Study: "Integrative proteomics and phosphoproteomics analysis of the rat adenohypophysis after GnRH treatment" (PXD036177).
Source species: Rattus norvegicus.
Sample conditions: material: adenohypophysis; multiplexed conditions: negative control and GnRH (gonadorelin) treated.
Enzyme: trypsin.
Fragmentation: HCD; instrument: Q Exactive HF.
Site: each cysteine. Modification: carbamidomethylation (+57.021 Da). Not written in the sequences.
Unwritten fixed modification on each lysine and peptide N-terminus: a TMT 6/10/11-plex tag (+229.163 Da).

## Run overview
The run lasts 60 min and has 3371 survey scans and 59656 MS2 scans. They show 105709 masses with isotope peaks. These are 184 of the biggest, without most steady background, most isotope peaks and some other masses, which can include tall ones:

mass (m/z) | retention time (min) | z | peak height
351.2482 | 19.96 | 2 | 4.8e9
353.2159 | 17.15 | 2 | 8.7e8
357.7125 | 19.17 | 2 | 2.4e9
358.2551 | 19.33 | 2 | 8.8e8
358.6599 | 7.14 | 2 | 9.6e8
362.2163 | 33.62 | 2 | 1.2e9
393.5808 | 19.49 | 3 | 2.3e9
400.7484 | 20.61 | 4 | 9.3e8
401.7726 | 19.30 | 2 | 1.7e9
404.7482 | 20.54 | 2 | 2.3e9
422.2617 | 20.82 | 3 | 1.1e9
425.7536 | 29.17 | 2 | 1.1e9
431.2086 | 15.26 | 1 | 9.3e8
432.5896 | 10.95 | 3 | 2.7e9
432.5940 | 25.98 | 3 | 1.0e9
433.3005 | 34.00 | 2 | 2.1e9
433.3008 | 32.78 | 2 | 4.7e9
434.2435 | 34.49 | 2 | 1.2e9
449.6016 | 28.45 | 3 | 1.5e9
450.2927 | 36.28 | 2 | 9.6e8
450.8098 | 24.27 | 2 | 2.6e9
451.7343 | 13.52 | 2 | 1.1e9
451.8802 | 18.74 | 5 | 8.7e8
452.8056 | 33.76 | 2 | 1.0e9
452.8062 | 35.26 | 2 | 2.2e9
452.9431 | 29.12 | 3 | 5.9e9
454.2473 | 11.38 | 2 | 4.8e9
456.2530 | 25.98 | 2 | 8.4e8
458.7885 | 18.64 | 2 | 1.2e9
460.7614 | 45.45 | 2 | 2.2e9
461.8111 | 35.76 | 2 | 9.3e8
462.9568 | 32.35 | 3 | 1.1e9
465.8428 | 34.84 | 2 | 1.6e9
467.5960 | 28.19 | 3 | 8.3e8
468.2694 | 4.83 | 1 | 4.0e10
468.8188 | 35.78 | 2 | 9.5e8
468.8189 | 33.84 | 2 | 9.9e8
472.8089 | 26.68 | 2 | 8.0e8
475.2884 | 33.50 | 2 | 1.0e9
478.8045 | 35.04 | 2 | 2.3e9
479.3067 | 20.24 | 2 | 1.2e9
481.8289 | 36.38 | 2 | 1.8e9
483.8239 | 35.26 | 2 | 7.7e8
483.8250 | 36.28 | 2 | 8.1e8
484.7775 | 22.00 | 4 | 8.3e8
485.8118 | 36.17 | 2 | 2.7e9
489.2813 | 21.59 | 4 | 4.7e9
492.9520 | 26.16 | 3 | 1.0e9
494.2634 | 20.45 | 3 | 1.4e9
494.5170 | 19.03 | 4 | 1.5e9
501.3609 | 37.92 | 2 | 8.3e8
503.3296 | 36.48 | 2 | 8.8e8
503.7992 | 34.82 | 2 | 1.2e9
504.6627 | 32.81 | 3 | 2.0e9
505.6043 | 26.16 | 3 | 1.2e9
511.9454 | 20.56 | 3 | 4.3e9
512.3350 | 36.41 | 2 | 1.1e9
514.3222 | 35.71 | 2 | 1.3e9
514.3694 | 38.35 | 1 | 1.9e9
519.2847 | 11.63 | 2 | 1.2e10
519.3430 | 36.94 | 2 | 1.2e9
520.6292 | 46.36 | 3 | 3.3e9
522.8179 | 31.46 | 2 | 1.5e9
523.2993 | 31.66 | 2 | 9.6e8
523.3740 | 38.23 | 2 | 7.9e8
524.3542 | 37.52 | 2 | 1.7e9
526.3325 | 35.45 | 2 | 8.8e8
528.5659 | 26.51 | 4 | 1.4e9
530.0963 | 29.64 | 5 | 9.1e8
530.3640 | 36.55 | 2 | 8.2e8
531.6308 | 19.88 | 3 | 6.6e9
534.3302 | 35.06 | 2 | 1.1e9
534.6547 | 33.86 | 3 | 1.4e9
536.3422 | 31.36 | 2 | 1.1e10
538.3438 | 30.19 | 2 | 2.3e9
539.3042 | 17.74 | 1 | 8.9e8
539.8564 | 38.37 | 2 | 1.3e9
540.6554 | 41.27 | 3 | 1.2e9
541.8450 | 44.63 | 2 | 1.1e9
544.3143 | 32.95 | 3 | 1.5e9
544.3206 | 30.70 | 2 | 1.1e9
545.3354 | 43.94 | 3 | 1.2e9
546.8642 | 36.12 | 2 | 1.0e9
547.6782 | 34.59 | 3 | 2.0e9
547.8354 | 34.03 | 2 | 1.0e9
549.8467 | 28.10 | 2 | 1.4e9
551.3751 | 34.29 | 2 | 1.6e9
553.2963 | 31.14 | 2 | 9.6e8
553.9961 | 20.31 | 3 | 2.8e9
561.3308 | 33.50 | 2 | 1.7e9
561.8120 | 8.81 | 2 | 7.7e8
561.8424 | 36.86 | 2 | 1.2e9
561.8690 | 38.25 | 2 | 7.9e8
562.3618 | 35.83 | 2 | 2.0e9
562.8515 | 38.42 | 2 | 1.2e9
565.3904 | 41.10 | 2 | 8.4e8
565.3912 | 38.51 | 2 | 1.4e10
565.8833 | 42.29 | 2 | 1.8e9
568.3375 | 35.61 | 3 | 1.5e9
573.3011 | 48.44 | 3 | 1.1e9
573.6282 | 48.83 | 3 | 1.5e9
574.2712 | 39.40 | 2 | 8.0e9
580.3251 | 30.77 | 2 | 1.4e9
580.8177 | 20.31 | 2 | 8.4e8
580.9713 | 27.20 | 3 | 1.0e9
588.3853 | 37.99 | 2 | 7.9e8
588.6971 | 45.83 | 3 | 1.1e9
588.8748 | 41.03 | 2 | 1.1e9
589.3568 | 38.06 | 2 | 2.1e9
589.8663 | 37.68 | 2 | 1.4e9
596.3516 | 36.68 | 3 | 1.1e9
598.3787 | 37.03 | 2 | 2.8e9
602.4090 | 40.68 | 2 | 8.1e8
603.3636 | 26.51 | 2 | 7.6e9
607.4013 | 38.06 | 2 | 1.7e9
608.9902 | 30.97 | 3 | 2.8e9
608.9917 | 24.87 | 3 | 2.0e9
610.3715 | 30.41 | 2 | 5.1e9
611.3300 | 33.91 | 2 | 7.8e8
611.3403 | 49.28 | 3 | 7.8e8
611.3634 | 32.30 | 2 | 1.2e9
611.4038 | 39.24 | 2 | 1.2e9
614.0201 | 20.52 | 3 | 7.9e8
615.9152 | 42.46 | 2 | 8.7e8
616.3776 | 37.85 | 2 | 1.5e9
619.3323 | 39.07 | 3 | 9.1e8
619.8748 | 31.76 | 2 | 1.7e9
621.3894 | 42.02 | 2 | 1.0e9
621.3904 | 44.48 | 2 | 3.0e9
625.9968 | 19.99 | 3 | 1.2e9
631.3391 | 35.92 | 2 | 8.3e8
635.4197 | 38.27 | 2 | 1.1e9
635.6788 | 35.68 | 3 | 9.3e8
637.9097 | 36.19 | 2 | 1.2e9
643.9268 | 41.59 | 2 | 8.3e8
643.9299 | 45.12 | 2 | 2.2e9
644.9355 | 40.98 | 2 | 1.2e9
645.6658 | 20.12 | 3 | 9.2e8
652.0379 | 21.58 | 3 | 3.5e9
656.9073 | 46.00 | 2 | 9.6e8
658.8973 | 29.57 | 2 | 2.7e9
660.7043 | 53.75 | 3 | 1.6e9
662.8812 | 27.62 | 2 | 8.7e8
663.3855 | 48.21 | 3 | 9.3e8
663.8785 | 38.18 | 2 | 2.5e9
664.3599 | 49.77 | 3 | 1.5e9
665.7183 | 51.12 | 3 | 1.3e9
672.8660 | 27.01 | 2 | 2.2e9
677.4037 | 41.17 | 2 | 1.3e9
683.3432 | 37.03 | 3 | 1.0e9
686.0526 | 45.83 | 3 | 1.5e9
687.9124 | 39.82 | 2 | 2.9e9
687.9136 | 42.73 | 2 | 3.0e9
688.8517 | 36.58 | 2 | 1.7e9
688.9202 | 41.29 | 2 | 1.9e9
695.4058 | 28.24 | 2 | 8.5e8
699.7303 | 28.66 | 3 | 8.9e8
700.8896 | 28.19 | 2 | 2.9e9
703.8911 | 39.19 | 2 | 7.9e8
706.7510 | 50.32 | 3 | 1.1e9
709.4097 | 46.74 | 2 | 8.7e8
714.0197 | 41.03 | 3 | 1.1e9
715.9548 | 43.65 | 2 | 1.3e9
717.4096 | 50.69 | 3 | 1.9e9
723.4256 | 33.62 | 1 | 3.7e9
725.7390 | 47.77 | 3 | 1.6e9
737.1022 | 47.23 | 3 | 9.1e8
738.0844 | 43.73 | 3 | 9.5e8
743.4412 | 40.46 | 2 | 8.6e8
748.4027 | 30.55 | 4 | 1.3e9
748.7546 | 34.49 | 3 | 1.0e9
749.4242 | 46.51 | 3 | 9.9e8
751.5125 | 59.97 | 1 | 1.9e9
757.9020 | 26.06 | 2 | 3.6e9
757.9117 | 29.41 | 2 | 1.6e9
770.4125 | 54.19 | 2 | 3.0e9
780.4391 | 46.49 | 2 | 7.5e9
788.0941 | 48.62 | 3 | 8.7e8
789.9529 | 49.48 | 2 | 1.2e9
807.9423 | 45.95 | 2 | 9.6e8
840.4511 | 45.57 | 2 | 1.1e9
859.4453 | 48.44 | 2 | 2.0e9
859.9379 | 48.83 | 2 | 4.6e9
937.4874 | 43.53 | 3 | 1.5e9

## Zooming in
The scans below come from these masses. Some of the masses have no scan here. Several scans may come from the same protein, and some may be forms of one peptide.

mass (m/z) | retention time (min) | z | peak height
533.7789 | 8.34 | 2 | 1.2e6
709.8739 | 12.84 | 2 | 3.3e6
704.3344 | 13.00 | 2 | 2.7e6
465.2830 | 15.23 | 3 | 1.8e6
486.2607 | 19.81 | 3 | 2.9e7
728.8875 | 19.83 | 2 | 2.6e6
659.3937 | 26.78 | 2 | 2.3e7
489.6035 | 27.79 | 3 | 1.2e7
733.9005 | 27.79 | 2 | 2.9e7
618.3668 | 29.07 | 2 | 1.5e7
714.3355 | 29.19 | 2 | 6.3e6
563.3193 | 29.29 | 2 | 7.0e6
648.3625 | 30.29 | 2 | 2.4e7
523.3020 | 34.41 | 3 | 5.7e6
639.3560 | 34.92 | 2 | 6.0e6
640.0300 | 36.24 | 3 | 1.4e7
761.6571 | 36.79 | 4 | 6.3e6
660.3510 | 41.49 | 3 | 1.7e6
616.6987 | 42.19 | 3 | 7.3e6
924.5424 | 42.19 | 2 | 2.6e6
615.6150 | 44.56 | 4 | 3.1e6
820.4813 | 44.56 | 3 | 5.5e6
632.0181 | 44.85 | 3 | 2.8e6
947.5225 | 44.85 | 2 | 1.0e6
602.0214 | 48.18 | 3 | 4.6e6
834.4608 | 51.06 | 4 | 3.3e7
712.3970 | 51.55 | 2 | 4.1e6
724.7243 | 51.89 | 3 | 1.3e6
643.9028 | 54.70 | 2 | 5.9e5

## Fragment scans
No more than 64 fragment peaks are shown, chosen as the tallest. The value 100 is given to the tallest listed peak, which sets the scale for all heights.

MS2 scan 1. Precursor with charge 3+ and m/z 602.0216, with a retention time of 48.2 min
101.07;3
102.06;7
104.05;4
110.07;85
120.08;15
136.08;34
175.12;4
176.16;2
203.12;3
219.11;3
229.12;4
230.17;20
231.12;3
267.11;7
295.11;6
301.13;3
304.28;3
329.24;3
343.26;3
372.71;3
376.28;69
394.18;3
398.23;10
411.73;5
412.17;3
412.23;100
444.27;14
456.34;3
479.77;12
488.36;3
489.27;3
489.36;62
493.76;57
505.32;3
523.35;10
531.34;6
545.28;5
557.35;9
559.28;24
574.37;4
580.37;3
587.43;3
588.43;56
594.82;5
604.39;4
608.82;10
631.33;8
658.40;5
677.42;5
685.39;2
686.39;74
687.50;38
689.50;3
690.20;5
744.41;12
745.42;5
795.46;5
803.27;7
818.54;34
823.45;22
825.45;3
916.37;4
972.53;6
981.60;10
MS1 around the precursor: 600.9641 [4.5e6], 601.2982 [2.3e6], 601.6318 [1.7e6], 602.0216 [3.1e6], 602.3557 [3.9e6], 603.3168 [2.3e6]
Candidate peptides: {"VDLEHYMVVLK": "confident"}
Source protein: Family with sequence similarity 118, member A (Fam118a, A0A0G2K3T5)
Fragment assignments: 102.06 -> imm. E | 104.05 -> imm. M | 110.07 -> imm. H | 136.08 -> imm. Y | 203.12 -> MV-CO internal | 229.12 -> DL internal | 230.17 -> cleaved tag | 231.12 -> MV internal | 267.11 -> YM-CO internal | 295.11 -> YM internal | 301.13 -> HY internal | 329.24 -> b1 | 376.28 -> y1 | 394.18 -> YMV internal | 412.23 -> b5^2 | 444.27 -> b2 | 489.36 -> y2 | 493.76 -> b6^2 | 557.35 -> b3 | 559.28 -> b7^2 | 588.43 -> y3 | 608.82 -> b8^2 | 658.40 -> a4 | 686.39 -> b4 | 687.50 -> y4 | 795.46 -> a5 | 818.54 -> y5 | 823.45 -> b5 | 981.60 -> y6

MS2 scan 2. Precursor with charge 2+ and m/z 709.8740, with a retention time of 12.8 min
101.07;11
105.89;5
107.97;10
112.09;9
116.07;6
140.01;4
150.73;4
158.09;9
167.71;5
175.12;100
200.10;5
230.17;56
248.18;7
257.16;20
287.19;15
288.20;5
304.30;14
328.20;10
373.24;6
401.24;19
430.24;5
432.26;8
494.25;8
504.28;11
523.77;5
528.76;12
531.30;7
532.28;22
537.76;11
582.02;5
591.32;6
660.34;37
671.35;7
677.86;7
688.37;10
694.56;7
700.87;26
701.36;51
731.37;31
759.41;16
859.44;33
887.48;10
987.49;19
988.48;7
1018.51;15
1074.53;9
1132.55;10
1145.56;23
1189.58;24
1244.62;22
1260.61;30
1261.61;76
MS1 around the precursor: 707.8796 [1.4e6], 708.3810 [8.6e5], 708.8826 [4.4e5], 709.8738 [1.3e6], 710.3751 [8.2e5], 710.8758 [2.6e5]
Candidate peptides: {"GNMQAQQSAVR": "confident"}
Source protein: Peter pan homolog (Ppan, Q5FVQ2)
Fragment assignments: 101.07 -> imm. Q | 112.09 -> imm. R-NH3 | 158.09 -> y1-NH3 | 175.12 -> y1 | 200.10 -> QA internal | 230.17 -> cleaved tag | 257.16 -> y2-NH3 | 287.19 -> b1 | 328.20 -> y3-NH3 | 373.24 -> a2 | 401.24 -> b2 | 432.26 -> y4 | 504.28 -> a3 | 532.28 -> b3 | 660.34 -> b4 | 671.35 -> y6-NH3 | 688.37 -> y6 | 700.87 -> p-H2O^2 | 701.36 -> p-NH3^2 | 731.37 -> b5 | 759.41 -> y7 | 859.44 -> b6 | 887.48 -> y8 | 987.49 -> b7 | 1018.51 -> y9 | 1074.53 -> b8 | 1132.55 -> y10 | 1145.56 -> b9 | 1244.62 -> b10

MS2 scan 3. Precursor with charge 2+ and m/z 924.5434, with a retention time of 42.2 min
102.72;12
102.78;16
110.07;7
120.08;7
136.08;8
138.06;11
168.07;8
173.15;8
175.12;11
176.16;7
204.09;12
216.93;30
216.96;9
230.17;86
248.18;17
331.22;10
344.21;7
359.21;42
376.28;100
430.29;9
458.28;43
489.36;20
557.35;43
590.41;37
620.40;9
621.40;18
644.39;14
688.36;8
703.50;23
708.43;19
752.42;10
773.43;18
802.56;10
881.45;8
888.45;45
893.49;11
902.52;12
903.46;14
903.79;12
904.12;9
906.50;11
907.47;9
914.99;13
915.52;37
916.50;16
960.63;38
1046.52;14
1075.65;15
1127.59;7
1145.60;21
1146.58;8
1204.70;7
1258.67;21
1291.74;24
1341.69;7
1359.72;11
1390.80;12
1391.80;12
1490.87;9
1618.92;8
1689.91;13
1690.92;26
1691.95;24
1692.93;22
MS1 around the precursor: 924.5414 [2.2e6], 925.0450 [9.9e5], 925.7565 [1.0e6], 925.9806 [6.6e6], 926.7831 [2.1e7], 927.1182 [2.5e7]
Candidate peptides: {"EVVSEDGTVITIK": "confident"}
Source protein: Kelch domain containing 4 (Klhdc4, D3ZU48)
Fragment assignments: 230.17 -> cleaved tag | 331.22 -> a1 | 359.21 -> b1 | 376.28 -> y1 | 430.29 -> a2 | 458.28 -> b2 | 489.36 -> y2 | 557.35 -> b3 | 590.41 -> y3 | 644.39 -> b4 | 703.50 -> y4 | 773.43 -> b5 | 802.56 -> y5 | 888.45 -> b6 | 915.52 -> p-H2O^2 | 960.63 -> y7 | 1046.52 -> b8 | 1075.65 -> y8 | 1127.59 -> b9-H2O | 1145.60 -> b9 | 1204.70 -> y9 | 1258.67 -> b10 | 1291.74 -> y10 | 1341.69 -> b11-H2O | 1359.72 -> b11 | 1390.80 -> y11 | 1391.80 -> y11 iso1

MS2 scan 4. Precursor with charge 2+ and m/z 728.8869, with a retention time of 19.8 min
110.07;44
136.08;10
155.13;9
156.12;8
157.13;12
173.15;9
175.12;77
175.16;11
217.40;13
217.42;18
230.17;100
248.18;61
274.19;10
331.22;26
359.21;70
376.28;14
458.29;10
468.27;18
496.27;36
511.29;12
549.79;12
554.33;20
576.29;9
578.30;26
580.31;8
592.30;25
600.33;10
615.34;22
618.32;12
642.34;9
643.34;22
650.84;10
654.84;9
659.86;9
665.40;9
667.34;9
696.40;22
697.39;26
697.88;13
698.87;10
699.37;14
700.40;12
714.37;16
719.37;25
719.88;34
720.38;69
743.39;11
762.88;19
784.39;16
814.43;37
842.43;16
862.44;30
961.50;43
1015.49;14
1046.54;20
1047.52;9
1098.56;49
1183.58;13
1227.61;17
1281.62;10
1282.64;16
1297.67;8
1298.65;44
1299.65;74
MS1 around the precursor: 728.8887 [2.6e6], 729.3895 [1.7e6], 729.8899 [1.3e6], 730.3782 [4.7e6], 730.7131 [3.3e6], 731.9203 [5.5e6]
Candidate peptides: {"EHFAQFGHVR": "confident"}
Source protein: SRA stem-loop-interacting RNA-binding protein, mitochondrial (Slirp, D4A4W6)
Fragment assignments: 110.07 -> imm. H | 175.12 -> y1 | 230.17 -> cleaved tag | 274.19 -> y2 | 331.22 -> a1 | 359.21 -> b1 | 468.27 -> y4 | 496.27 -> b2 | 549.79 -> y9^2 | 592.30 -> b8^2 | 615.34 -> y5 | 643.34 -> b3 | 714.37 -> b4 | 719.88 -> p-H2O^2 | 720.38 -> p-NH3^2 | 743.39 -> y6 | 814.43 -> y7 | 842.43 -> b5 | 961.50 -> y8 | 1046.54 -> b7 | 1098.56 -> y9 | 1183.58 -> b8 | 1282.64 -> b9

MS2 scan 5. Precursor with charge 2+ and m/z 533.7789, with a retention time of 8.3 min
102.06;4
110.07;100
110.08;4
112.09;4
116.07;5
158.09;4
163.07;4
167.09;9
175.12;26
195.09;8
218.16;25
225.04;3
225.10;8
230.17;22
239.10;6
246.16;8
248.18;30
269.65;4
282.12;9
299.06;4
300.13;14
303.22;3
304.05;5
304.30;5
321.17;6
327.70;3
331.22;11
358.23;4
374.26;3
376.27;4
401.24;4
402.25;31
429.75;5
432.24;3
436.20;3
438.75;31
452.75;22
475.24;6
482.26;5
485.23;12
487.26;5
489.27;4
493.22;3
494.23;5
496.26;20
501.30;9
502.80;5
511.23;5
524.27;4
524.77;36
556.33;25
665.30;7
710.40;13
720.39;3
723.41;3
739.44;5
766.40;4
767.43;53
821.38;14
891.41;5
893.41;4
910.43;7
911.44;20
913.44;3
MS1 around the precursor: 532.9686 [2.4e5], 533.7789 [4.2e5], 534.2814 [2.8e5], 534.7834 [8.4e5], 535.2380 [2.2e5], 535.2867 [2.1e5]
Candidate peptides: {"TAPGPGGHSG": "confident"}
Source protein: Paralemmin A kinase anchor protein (Pakap, A0A8I5Y1X4)
Fragment assignments: 110.07 -> imm. H | 163.07 -> y2 | 167.09 -> GH-CO internal | 195.09 -> GH internal | 225.10 -> HS internal | 230.17 -> cleaved tag | 282.12 -> y3-H2O | 300.13 -> y3 | 303.22 -> a1 | 331.22 -> b1 | 374.26 -> a2 | 402.25 -> b2 | 452.75 -> b8^2 | 487.26 -> b9-H2O^2 | 493.22 -> y6-H2O | 496.26 -> b9^2 | 511.23 -> y6 | 524.77 -> p-H2O^2 | 556.33 -> b4 | 665.30 -> y8 | 710.40 -> b6 | 739.44 -> a7 | 767.43 -> b7

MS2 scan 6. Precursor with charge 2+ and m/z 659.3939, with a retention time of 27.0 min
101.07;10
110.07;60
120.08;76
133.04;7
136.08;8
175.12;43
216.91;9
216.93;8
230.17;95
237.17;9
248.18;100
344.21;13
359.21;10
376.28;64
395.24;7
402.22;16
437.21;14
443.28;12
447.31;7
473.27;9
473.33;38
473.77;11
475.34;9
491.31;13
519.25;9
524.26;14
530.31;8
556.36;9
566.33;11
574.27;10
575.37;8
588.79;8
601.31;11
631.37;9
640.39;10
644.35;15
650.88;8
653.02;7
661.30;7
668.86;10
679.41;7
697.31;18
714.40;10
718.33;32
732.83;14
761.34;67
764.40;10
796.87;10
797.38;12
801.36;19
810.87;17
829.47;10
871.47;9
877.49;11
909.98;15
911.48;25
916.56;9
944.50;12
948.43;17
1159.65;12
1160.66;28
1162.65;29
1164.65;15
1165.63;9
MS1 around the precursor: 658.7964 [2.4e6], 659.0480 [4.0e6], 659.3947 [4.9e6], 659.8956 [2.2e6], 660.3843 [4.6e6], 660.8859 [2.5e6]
Candidate peptides: {"GDLEVQAK": "fairly confident"}
Source protein: Ribosome biogenesis protein BRX1 homolog (Brix1, Q4QQT6)
Fragment assignments: 101.07 -> imm. Q | 230.17 -> cleaved tag | 376.28 -> y1 | 402.22 -> b2 | 447.31 -> y2 | 575.37 -> y3 | 644.35 -> b4 | 650.88 -> p-NH3^2 | 871.47 -> b6 | 916.56 -> y6

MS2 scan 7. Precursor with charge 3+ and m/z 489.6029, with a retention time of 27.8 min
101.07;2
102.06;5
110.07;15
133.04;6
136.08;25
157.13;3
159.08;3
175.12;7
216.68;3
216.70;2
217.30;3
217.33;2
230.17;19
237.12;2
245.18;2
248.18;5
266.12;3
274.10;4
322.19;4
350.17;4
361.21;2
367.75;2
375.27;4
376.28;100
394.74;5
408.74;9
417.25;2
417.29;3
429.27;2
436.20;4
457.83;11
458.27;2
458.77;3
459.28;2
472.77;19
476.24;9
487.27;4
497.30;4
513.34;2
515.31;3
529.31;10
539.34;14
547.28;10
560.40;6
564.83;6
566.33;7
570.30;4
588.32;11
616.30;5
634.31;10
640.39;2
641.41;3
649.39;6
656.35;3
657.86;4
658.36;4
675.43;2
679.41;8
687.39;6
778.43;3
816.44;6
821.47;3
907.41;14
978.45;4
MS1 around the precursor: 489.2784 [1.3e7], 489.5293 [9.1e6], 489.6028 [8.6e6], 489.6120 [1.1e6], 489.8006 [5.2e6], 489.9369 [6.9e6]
Candidate peptides: {"MDASTGDAIK": "confident"}
Source protein: FERM domain containing kindlin 2 (Fermt2, A0A8I6G699)
Fragment assignments: 230.17 -> cleaved tag | 245.18 -> y2^2 | 274.10 -> DAS internal | 361.21 -> b1 | 376.28 -> y1 | 408.74 -> y6-NH3^2 | 476.24 -> b2 | 547.28 -> b3 | 560.40 -> y3 | 616.30 -> b4-H2O | 634.31 -> b4 | 675.43 -> y4 | 907.41 -> b7 | 978.45 -> b8

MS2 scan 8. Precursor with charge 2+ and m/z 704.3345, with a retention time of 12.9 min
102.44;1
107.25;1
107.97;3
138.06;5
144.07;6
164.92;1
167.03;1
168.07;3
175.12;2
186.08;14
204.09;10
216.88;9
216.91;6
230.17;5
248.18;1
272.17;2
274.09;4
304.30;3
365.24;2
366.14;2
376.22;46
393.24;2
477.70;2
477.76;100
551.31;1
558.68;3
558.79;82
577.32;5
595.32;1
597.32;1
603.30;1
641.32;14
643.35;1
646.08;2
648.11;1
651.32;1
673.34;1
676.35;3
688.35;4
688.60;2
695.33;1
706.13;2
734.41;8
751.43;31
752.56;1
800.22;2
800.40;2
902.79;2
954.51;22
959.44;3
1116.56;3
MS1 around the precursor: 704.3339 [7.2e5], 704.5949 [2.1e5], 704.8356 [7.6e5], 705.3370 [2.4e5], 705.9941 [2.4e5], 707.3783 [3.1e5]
Candidate peptides: unassigned

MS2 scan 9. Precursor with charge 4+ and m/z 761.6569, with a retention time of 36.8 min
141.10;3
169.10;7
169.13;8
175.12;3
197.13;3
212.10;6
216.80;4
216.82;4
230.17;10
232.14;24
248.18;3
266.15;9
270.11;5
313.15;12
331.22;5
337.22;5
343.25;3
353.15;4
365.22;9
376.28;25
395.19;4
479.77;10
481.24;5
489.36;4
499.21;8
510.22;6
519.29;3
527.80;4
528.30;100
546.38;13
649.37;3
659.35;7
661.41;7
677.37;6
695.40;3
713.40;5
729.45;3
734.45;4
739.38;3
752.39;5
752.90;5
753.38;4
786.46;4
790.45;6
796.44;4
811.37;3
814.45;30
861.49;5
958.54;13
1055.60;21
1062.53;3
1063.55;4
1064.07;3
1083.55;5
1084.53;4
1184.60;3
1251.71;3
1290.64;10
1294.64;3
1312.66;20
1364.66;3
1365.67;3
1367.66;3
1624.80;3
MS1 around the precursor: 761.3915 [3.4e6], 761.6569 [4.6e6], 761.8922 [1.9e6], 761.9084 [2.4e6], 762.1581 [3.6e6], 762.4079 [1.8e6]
Candidate peptides: {"TPTPSTPGDTQPNTPAPVPPAEDGIK": "confident"}
Source protein: Chromodomain-helicase-DNA-binding protein 4 (Chd4, E9PU01)
Fragment assignments: 141.10 -> PA-CO internal | 169.10 -> PA internal | 169.13 -> PV-CO internal | 197.13 -> PV internal | 212.10 -> PN internal | 230.17 -> cleaved tag | 266.15 -> PAP internal | 270.11 -> PGD internal | 313.15 -> PNT internal | 331.22 -> b1 | 365.22 -> PAPV internal | 376.28 -> y1 | 395.19 -> PPAE internal | 479.77 -> y7^2 | 489.36 -> y2 | 499.21 -> PGDTQ internal | 510.22 -> PPAED internal | 519.29 -> y8-H2O^2 | 528.30 -> y8^2 | 546.38 -> y3 | 661.41 -> y4 | 695.40 -> b5-H2O | 713.40 -> b5 | 786.46 -> a6 | 790.45 -> y5 | 796.44 -> b6-H2O | 814.45 -> b6 | 861.49 -> y6 | 958.54 -> y7 | 1055.60 -> y8 | 1083.55 -> b9 | 1184.60 -> b10 | 1251.71 -> y10 | 1294.64 -> b11-H2O | 1312.66 -> b11 | 1624.80 -> b14

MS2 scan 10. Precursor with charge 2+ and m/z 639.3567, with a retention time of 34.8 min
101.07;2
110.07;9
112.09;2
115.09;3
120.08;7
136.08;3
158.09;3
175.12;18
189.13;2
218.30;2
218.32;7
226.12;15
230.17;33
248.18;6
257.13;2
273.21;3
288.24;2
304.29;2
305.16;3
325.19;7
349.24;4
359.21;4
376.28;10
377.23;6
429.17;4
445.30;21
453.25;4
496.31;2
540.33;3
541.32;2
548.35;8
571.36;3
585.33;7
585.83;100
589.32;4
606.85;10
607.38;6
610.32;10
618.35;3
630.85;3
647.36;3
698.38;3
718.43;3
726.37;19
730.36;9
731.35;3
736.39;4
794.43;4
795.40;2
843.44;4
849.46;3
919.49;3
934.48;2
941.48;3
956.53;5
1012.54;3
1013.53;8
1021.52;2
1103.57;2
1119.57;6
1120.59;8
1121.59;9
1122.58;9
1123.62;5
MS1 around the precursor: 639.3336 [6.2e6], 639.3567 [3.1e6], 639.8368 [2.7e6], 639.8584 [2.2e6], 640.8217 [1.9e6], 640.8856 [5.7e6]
Candidate peptides: {"EQQDLLFR": "fairly confident"}
Source protein: Sorting nexin 14 (Snx14, A0A8I6AT69)
Fragment assignments: 101.07 -> imm. Q | 112.09 -> imm. R-NH3 | 120.08 -> imm. F | 158.09 -> y1-NH3 | 175.12 -> y1 | 230.17 -> cleaved tag | 305.16 -> y2-NH3 | 359.21 -> b1 | 548.35 -> y4 | 630.85 -> p-NH3^2 | 730.36 -> b4 | 843.44 -> b5 | 919.49 -> y7 | 956.53 -> b6 | 1103.57 -> b7

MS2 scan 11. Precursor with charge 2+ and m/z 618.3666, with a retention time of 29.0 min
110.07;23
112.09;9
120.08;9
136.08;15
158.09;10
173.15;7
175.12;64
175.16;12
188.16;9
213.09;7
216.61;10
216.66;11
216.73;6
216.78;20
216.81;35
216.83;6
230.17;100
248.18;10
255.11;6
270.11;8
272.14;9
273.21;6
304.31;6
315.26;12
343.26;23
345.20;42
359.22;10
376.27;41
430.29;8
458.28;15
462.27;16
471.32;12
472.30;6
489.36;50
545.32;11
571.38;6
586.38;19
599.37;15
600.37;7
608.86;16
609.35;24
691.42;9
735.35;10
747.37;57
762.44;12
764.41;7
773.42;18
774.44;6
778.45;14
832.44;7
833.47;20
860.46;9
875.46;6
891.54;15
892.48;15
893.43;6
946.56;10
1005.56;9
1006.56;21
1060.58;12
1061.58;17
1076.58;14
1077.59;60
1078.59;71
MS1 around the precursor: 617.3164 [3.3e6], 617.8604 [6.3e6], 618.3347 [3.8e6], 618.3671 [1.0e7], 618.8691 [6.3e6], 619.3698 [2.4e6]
Candidate peptides: {"DLSSDIK": "confident"}
Source protein: Major urinary protein (P02761)
Fragment assignments: 230.17 -> cleaved tag | 345.20 -> b1 | 376.27 -> y1 | 430.29 -> a2 | 458.28 -> b2 | 489.36 -> y2 | 545.32 -> b3 | 586.38 -> y3-H2O | 609.35 -> p-H2O^2 | 691.42 -> y4 | 747.37 -> b5 | 778.45 -> y5 | 860.46 -> b6 | 891.54 -> y6

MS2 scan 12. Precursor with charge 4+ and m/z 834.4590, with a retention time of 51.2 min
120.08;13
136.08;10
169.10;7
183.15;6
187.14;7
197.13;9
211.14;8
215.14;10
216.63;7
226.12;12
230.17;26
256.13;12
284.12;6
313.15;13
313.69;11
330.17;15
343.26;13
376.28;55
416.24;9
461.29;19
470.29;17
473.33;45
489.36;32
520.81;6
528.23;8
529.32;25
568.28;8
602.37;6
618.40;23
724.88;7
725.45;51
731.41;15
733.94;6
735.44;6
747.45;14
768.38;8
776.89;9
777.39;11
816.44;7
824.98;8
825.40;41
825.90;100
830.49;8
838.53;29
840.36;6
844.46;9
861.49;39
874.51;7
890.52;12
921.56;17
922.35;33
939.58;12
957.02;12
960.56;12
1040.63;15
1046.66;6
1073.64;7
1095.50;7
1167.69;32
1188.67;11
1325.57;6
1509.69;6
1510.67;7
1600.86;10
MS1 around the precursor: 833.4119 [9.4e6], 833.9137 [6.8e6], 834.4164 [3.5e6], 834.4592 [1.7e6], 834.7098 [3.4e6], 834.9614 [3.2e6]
Candidate peptides: {"ADLPVITIDPASPQSPESVDLVNEELK": "confident"}
Source protein: Sodium/hydrogen exchanger 1 (Slc9a1, P26431)
Fragment assignments: 230.17 -> cleaved tag | 256.13 -> PAS internal | 284.12 -> DPA internal | 313.15 -> SPQ internal | 330.17 -> TID internal | 376.28 -> y1 | 416.24 -> b2 | 489.36 -> y2 | 528.23 -> PESVD internal | 529.32 -> b3 | 618.40 -> y3 | 725.45 -> b5 | 747.45 -> y4 | 838.53 -> b6 | 861.49 -> y5 | 921.56 -> b7-H2O | 939.58 -> b7 | 957.02 -> y15^2 | 960.56 -> y6 | 1073.64 -> y7 | 1167.69 -> b9 | 1188.67 -> y8 | 1600.86 -> y12

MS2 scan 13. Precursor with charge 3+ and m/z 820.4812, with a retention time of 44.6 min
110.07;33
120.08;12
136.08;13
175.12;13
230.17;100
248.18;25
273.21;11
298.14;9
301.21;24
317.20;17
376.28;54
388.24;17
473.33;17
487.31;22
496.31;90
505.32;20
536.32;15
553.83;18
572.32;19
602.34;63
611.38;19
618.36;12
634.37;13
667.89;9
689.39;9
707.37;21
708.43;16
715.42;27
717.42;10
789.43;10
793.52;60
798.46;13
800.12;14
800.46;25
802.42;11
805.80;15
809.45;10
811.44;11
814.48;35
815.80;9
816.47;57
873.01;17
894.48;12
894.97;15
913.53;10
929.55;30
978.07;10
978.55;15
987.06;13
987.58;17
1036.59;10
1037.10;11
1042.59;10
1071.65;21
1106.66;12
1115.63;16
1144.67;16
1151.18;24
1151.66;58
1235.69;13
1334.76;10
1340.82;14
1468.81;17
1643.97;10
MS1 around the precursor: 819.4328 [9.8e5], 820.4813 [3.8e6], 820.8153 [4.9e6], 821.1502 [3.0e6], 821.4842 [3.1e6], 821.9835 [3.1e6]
Candidate peptides: {"SAVDLTPIVVEDKEEK": "confident"}
Source protein: Chromodomain-helicase-DNA-binding protein 4 (Chd4, E9PU01)
Fragment assignments: 230.17 -> cleaved tag | 317.20 -> b1 | 376.28 -> y1 | 388.24 -> b2 | 487.31 -> b3 | 496.31 -> y4^2 | 505.32 -> y2 | 553.83 -> y5^2 | 602.34 -> b4 | 618.36 -> y6^2 | 634.37 -> y3 | 667.89 -> y7^2 | 715.42 -> b5 | 717.42 -> y8^2 | 798.46 -> b6-H2O | 814.48 -> p-H2O^3 | 816.47 -> b6 | 873.01 -> y11^2 | 913.53 -> b7 | 929.55 -> y12^2 | 978.07 -> b14^2 | 978.55 -> y13-NH3^2 | 987.06 -> y13^2 | 1036.59 -> y14^2 | 1042.59 -> b15^2 | 1106.66 -> y5 | 1235.69 -> y6 | 1334.76 -> y7 | 1468.81 -> b12 | 1643.97 -> y10

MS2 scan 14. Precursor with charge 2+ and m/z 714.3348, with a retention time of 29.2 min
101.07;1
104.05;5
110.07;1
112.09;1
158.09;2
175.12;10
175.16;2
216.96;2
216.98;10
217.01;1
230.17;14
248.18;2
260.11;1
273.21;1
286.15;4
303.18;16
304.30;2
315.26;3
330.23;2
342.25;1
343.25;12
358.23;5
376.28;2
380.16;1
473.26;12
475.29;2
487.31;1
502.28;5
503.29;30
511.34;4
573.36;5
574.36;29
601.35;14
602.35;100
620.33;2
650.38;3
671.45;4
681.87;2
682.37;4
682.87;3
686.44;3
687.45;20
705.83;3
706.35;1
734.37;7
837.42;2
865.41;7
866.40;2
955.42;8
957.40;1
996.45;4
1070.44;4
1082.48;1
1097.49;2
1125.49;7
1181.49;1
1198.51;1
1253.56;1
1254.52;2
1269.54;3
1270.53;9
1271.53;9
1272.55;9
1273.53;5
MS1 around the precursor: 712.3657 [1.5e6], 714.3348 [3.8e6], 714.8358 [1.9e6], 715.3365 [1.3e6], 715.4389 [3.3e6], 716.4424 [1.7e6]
Candidate peptides: {"QDFNMMEQR": "confident"}
Source protein: Gamma-adducin (Add3, Q62847)
Fragment assignments: 101.07 -> imm. Q | 104.05 -> imm. M | 112.09 -> imm. R-NH3 | 158.09 -> y1-NH3 | 175.12 -> y1 | 230.17 -> cleaved tag | 286.15 -> y2-NH3 | 303.18 -> y2 | 330.23 -> a1 | 358.23 -> b1 | 473.26 -> b2 | 620.33 -> b3 | 705.83 -> p-NH3^2 | 734.37 -> b4 | 837.42 -> a5 | 865.41 -> b5 | 955.42 -> y7 | 996.45 -> b6 | 1070.44 -> y8 | 1097.49 -> a7 | 1125.49 -> b7 | 1253.56 -> b8

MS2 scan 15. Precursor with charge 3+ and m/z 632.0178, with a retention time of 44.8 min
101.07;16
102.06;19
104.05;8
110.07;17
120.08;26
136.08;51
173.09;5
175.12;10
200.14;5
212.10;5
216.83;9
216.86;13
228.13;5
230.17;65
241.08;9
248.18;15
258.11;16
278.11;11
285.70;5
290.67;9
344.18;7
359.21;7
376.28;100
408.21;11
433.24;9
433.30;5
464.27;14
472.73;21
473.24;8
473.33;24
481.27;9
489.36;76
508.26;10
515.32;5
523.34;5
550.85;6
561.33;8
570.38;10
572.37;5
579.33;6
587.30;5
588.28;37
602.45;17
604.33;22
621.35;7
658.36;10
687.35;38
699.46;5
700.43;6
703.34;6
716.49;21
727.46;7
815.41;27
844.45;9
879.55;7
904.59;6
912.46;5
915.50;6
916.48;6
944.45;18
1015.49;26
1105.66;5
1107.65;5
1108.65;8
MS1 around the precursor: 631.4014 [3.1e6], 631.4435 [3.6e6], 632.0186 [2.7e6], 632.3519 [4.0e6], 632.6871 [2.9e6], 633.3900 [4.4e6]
Candidate peptides: {"QDDVQEAYNLIK": "confident"}
Source protein: Intraflagellar transport protein 56 (Ift56, Q5U2N8)
Fragment assignments: 101.07 -> imm. Q | 102.06 -> imm. E | 136.08 -> imm. Y | 200.14 -> VQ-CO internal | 228.13 -> VQ internal | 230.17 -> cleaved tag | 258.11 -> QE internal | 278.11 -> YN internal | 376.28 -> y1 | 489.36 -> y2 | 588.28 -> b3 | 602.45 -> y3 | 687.35 -> b4 | 699.46 -> y4-NH3 | 716.49 -> y4 | 815.41 -> b5 | 879.55 -> y5 | 944.45 -> b6 | 1015.49 -> b7

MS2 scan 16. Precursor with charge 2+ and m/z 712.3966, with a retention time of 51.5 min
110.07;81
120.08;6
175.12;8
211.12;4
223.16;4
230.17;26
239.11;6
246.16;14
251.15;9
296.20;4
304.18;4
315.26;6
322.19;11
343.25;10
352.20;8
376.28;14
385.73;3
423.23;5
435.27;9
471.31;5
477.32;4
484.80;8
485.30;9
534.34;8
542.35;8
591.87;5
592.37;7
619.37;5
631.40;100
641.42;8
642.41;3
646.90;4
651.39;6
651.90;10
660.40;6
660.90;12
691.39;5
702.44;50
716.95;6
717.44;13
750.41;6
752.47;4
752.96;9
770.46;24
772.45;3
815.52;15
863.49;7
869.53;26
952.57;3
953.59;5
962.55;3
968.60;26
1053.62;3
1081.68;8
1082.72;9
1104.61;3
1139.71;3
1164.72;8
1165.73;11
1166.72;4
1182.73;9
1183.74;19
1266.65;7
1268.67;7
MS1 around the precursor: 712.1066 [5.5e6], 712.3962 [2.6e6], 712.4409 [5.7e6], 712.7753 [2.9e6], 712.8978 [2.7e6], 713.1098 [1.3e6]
Candidate peptides: {"LFEMLVSEAR": "fairly confident"}
Source protein: FHF complex subunit HOOK-interacting protein 1B (Fhip1b, Q66H54)
Fragment assignments: 120.08 -> imm. F | 175.12 -> y1 | 230.17 -> cleaved tag | 246.16 -> y2 | 315.26 -> a1 | 343.25 -> b1 | 619.37 -> b3 | 750.41 -> b4 | 863.49 -> b5 | 962.55 -> b6
Another precursor seems to contribute: LQAVEVVITHLAPGTK, charge 3, m/z 712.11; its peaks: 376.28 -> y1 | 471.31 -> b2 | 534.34 -> y3 | 542.35 -> b3 | 631.40 -> y4 | 641.42 -> b4 | 702.44 -> y5 | 770.46 -> b5 | 815.52 -> y6 | 869.53 -> b6 | 952.57 -> y7 | 968.60 -> b7 | 1053.62 -> y8 | 1081.68 -> b8 | 1166.72 -> y9 | 1182.73 -> b9

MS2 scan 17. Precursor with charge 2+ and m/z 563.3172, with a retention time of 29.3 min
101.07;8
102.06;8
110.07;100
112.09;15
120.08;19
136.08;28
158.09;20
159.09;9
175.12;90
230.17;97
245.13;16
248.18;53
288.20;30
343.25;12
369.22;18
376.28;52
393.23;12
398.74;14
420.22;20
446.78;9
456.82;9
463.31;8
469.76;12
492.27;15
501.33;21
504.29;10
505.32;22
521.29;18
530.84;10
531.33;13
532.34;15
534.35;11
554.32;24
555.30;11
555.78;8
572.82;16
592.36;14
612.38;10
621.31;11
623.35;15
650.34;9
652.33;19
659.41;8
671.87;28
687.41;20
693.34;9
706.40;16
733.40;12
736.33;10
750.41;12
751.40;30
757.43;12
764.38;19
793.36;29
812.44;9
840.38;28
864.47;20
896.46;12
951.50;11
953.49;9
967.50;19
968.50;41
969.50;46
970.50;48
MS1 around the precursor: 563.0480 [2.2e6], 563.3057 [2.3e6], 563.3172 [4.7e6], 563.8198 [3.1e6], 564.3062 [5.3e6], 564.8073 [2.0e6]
Candidate peptides: {"YQMVISR": "fairly confident"}
Source protein: RCG25289 (Epm2aip1, A6I3J2)
Fragment assignments: 101.07 -> imm. Q | 112.09 -> imm. R-NH3 | 136.08 -> imm. Y | 158.09 -> y1-NH3 | 175.12 -> y1 | 230.17 -> cleaved tag | 245.13 -> y2-NH3 | 393.23 -> b1 | 521.29 -> b2 | 554.32 -> p-H2O^2 | 652.33 -> b3 | 733.40 -> y6 | 751.40 -> b4 | 951.50 -> b6
Another precursor seems to contribute: AYGENIGYSEK, charge 3, m/z 563.64; its peaks: 376.28 -> y1 | 505.32 -> y2 | 592.36 -> y3 | 650.34 -> b4 | 764.38 -> b5 | 812.44 -> y5

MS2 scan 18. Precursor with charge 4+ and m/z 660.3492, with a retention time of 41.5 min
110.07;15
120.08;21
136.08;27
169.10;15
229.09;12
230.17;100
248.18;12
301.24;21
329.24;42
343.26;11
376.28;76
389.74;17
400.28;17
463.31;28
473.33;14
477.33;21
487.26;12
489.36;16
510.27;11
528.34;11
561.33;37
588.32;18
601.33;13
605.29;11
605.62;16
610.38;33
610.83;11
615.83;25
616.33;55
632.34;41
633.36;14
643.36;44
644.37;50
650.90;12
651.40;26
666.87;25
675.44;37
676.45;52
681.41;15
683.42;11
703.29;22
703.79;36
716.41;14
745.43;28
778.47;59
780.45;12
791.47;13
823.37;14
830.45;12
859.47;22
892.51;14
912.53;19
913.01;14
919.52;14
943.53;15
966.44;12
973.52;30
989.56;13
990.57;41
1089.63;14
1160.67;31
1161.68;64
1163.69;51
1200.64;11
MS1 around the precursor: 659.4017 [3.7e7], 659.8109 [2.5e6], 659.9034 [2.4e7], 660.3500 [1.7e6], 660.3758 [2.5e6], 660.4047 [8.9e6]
Candidate peptides: {"KACNDATLVQITSNMDSVGR": "doubtful"}
Source protein: Guanine nucleotide-binding protein subunit beta-4 (Gnb4, O35353), if the peptide is right
Fragment assignments: 230.17 -> cleaved tag | 601.33 -> b7-H2O^2 | 666.87 -> b8^2 | 716.41 -> b9^2 | 780.45 -> b10^2 | 966.44 -> y9

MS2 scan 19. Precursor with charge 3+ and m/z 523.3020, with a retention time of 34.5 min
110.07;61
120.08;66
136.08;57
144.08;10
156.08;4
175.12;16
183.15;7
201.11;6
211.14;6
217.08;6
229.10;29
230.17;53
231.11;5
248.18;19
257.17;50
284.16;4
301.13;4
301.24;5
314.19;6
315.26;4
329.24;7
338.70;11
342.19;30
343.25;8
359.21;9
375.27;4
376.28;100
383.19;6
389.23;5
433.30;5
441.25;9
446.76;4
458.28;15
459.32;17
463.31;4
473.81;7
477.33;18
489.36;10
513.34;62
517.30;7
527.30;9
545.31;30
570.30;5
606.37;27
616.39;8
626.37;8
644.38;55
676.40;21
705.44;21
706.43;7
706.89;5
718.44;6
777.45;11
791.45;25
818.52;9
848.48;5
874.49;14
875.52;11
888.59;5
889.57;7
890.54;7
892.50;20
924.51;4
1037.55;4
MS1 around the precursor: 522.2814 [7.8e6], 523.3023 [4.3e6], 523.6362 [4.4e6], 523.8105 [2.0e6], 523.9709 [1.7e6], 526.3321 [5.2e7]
Candidate peptides: {"EVSVFTYHK": "confident"}
Source protein: Phosphatidylinositol 4-phosphate 3-kinase C2 domain-containing subunit alpha (Pik3c2a, D3ZTF6)
Fragment assignments: 110.07 -> imm. H | 120.08 -> imm. F | 136.08 -> imm. Y | 230.17 -> cleaved tag | 257.17 -> y2^2 | 301.13 -> YH internal | 338.70 -> y3^2 | 359.21 -> b1 | 376.28 -> y1 | 389.23 -> y4^2 | 458.28 -> b2 | 513.34 -> y2 | 517.30 -> p-H2O^3 | 527.30 -> b3-H2O | 545.31 -> b3 | 616.39 -> a4 | 626.37 -> b4-H2O | 644.38 -> b4 | 676.40 -> y3 | 777.45 -> y4 | 791.45 -> b5 | 874.49 -> b6-H2O | 892.50 -> b6 | 924.51 -> y5 | 1037.55 -> b7-H2O

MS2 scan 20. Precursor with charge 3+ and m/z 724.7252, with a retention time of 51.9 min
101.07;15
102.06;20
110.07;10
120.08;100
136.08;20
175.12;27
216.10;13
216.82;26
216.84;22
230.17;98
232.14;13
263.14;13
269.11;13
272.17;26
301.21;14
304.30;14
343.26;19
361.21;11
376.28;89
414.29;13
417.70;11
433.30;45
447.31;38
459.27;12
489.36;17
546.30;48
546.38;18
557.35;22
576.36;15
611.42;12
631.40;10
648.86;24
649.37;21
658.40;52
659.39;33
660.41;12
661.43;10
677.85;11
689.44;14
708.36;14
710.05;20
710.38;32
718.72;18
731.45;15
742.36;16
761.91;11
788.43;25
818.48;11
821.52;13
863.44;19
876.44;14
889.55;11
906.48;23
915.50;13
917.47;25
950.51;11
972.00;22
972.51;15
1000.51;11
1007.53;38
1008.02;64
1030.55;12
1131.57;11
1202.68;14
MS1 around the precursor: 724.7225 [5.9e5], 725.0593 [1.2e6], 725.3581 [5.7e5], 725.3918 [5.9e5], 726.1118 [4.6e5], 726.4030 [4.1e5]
Candidate peptides: {"MTSTPETLLEEIEAK plus a sodium ion in place of a proton (+21.982 Da), site not determined": "fairly confident"}
Source protein: UPF3B, regulator of nonsense mediated mRNA decay (Upf3b, A0A0U1RRP3)
Fragment assignments: 102.06 -> imm. E | 230.17 -> cleaved tag | 361.21 -> b1 | 376.28 -> y1 | 447.31 -> y2 | 576.36 -> y3 | 648.86 -> y9^2 | 689.44 -> y4 | 718.72 -> p-H2O^3 | 761.91 -> y11^2 | 818.48 -> y5 | 876.44 -> b6 | 906.48 -> y14^2

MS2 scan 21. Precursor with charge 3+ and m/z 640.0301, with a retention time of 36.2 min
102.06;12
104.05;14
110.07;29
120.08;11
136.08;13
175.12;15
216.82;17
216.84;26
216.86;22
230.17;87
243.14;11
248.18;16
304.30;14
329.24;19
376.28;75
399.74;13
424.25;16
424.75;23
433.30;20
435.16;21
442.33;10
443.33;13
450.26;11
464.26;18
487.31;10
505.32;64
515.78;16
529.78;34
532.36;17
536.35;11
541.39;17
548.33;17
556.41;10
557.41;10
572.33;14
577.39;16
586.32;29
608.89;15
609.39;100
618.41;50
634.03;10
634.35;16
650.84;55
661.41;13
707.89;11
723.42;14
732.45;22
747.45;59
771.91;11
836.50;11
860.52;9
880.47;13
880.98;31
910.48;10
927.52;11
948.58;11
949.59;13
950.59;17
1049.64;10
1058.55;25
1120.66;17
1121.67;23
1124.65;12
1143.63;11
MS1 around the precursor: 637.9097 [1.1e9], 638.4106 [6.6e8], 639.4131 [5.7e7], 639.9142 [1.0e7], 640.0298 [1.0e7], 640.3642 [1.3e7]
Candidate peptides: {"VRPSEEMIELEK": "confident"}
Source protein: Paralemmin A kinase anchor protein (Pakap, A0A8I5Y1X4)
Fragment assignments: 102.06 -> imm. E | 104.05 -> imm. M | 230.17 -> cleaved tag | 329.24 -> b1 | 376.28 -> y1 | 399.74 -> b5^2 | 464.26 -> b6^2 | 487.31 -> y2-H2O | 505.32 -> y2 | 529.78 -> b7^2 | 586.32 -> b8^2 | 618.41 -> y3 | 634.03 -> p-H2O^3 | 634.35 -> p-NH3^3 | 650.84 -> b9^2 | 747.45 -> y4 | 771.91 -> b11^2 | 860.52 -> y5 | 910.48 -> b6-NH3 | 927.52 -> b6 | 1058.55 -> b7

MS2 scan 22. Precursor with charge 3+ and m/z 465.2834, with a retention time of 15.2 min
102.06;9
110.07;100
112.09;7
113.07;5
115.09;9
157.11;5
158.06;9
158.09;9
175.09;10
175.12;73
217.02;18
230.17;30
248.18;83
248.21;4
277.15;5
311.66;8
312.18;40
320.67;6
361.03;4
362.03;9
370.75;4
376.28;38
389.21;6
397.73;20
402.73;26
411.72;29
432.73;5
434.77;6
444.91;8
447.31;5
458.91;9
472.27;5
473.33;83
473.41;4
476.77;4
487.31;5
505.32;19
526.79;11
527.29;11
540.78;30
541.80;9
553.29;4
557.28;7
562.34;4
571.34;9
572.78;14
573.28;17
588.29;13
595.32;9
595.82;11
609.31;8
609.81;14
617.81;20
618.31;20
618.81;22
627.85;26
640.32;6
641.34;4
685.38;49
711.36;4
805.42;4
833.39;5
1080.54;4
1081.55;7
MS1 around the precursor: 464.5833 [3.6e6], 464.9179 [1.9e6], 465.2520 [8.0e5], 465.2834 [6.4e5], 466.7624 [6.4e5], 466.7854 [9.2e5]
Candidate peptides: {"GQGVNHVPK": "confident"}
Source protein: Protein SPT2 homolog (Spty2d1, A0A8I6AF29)
Fragment assignments: 110.07 -> imm. H | 230.17 -> cleaved tag | 376.28 -> y1 | 411.72 -> b6^2 | 472.27 -> b3 | 473.33 -> y2 | 571.34 -> b4 | 685.38 -> b5 | 805.42 -> b6-NH3

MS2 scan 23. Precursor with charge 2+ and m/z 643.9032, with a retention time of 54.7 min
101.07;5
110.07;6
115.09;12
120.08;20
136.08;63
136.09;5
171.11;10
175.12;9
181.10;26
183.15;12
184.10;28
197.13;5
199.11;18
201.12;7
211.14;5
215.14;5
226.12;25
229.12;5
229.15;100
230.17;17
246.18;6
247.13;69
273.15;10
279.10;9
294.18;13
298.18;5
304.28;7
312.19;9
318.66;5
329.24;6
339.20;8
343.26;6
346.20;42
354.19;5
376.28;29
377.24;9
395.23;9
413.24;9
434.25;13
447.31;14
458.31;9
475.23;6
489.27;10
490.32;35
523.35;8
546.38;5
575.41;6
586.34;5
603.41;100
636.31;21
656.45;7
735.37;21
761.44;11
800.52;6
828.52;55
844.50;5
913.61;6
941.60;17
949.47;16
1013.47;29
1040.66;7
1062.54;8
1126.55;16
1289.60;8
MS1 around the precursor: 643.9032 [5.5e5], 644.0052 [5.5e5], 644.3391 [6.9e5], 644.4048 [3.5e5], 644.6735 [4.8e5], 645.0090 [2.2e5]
Candidate peptides: {"LFGHLNK": "leaning"}
Source protein: Maestro heat-like repeat family member 1 (Mroh1, A0A0G2JV05), if the peptide is right
Fragment assignments: 110.07 -> imm. H | 120.08 -> imm. F | 343.26 -> b1 | 376.28 -> y1 | 490.32 -> b2 | 603.41 -> y3

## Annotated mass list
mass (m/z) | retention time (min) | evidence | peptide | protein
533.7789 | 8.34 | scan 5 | TAPGPGGHSG | Pakap
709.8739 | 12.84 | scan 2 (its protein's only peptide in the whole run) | GNMQAQQSAVR | Ppan (rests on one peptide)
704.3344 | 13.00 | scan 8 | unlabelled | -
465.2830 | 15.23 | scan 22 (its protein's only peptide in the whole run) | GQGVNHVPK | Spty2d1 (rests on one peptide)
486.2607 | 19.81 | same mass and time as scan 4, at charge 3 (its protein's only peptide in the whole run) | EHFAQFGHVR | Slirp (rests on one peptide)
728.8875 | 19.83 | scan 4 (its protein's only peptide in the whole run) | EHFAQFGHVR | Slirp (rests on one peptide)
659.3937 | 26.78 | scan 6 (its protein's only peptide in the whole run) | GDLEVQAK | Brix1 (rests on one peptide)
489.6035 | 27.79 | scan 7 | MDASTGDAIK | Fermt2
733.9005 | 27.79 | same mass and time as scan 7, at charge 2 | MDASTGDAIK | Fermt2
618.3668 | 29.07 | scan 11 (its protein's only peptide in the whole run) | DLSSDIK | Major urinary protein (P02761) (rests on one peptide)
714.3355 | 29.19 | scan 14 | QDFNMMEQR | Add3
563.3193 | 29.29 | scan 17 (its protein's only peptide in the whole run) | YQMVISR | Epm2aip1 (rests on one peptide)
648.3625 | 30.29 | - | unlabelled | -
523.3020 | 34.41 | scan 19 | EVSVFTYHK | Pik3c2a
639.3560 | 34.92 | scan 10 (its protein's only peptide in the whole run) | EQQDLLFR | Snx14 (rests on one peptide)
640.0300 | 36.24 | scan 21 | VRPSEEMIELEK | Pakap
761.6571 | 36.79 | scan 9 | TPTPSTPGDTQPNTPAPVPPAEDGIK | Chd4
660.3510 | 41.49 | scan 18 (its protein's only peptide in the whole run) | KACNDATLVQITSNMDSVGR (only a guess) | Gnb4, if the peptide is right (rests on one peptide)
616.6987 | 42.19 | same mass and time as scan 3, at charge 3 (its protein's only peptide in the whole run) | EVVSEDGTVITIK | Klhdc4 (rests on one peptide)
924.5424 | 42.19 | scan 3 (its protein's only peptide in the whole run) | EVVSEDGTVITIK | Klhdc4 (rests on one peptide)
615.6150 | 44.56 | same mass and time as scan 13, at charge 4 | SAVDLTPIVVEDKEEK | Chd4
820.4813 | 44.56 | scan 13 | SAVDLTPIVVEDKEEK | Chd4
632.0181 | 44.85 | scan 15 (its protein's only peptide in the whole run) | QDDVQEAYNLIK | Ift56 (rests on one peptide)
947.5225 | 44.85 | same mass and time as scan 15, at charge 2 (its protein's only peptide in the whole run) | QDDVQEAYNLIK | Ift56 (rests on one peptide)
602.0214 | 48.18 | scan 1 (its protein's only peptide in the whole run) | VDLEHYMVVLK | Fam118a (rests on one peptide)
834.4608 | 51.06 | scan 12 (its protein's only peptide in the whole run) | ADLPVITIDPASPQSPESVDLVNEELK | Slc9a1 (rests on one peptide)
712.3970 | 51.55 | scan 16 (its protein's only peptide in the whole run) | LFEMLVSEAR | Fhip1b (rests on one peptide)
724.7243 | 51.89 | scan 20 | MTSTPETLLEEIEAK, carrying a sodium ion in place of a proton (+21.982 Da) at an undetermined site | Upf3b
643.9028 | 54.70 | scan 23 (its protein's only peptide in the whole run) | LFGHLNK (uncertain) | Mroh1, if the peptide is right (rests on one peptide)

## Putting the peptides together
- Scans 5 and 21: 2 peptides of Paralemmin A kinase anchor protein (Pakap, A0A8I5Y1X4). These scans cover residues 637-648 and 1204-1213 of its 1213 residues.
- Scans 9 and 13: 2 peptides of Chromodomain-helicase-DNA-binding protein 4 (Chd4, E9PU01). These scans cover residues 1540-1565 and 1664-1679 of its 1928 residues.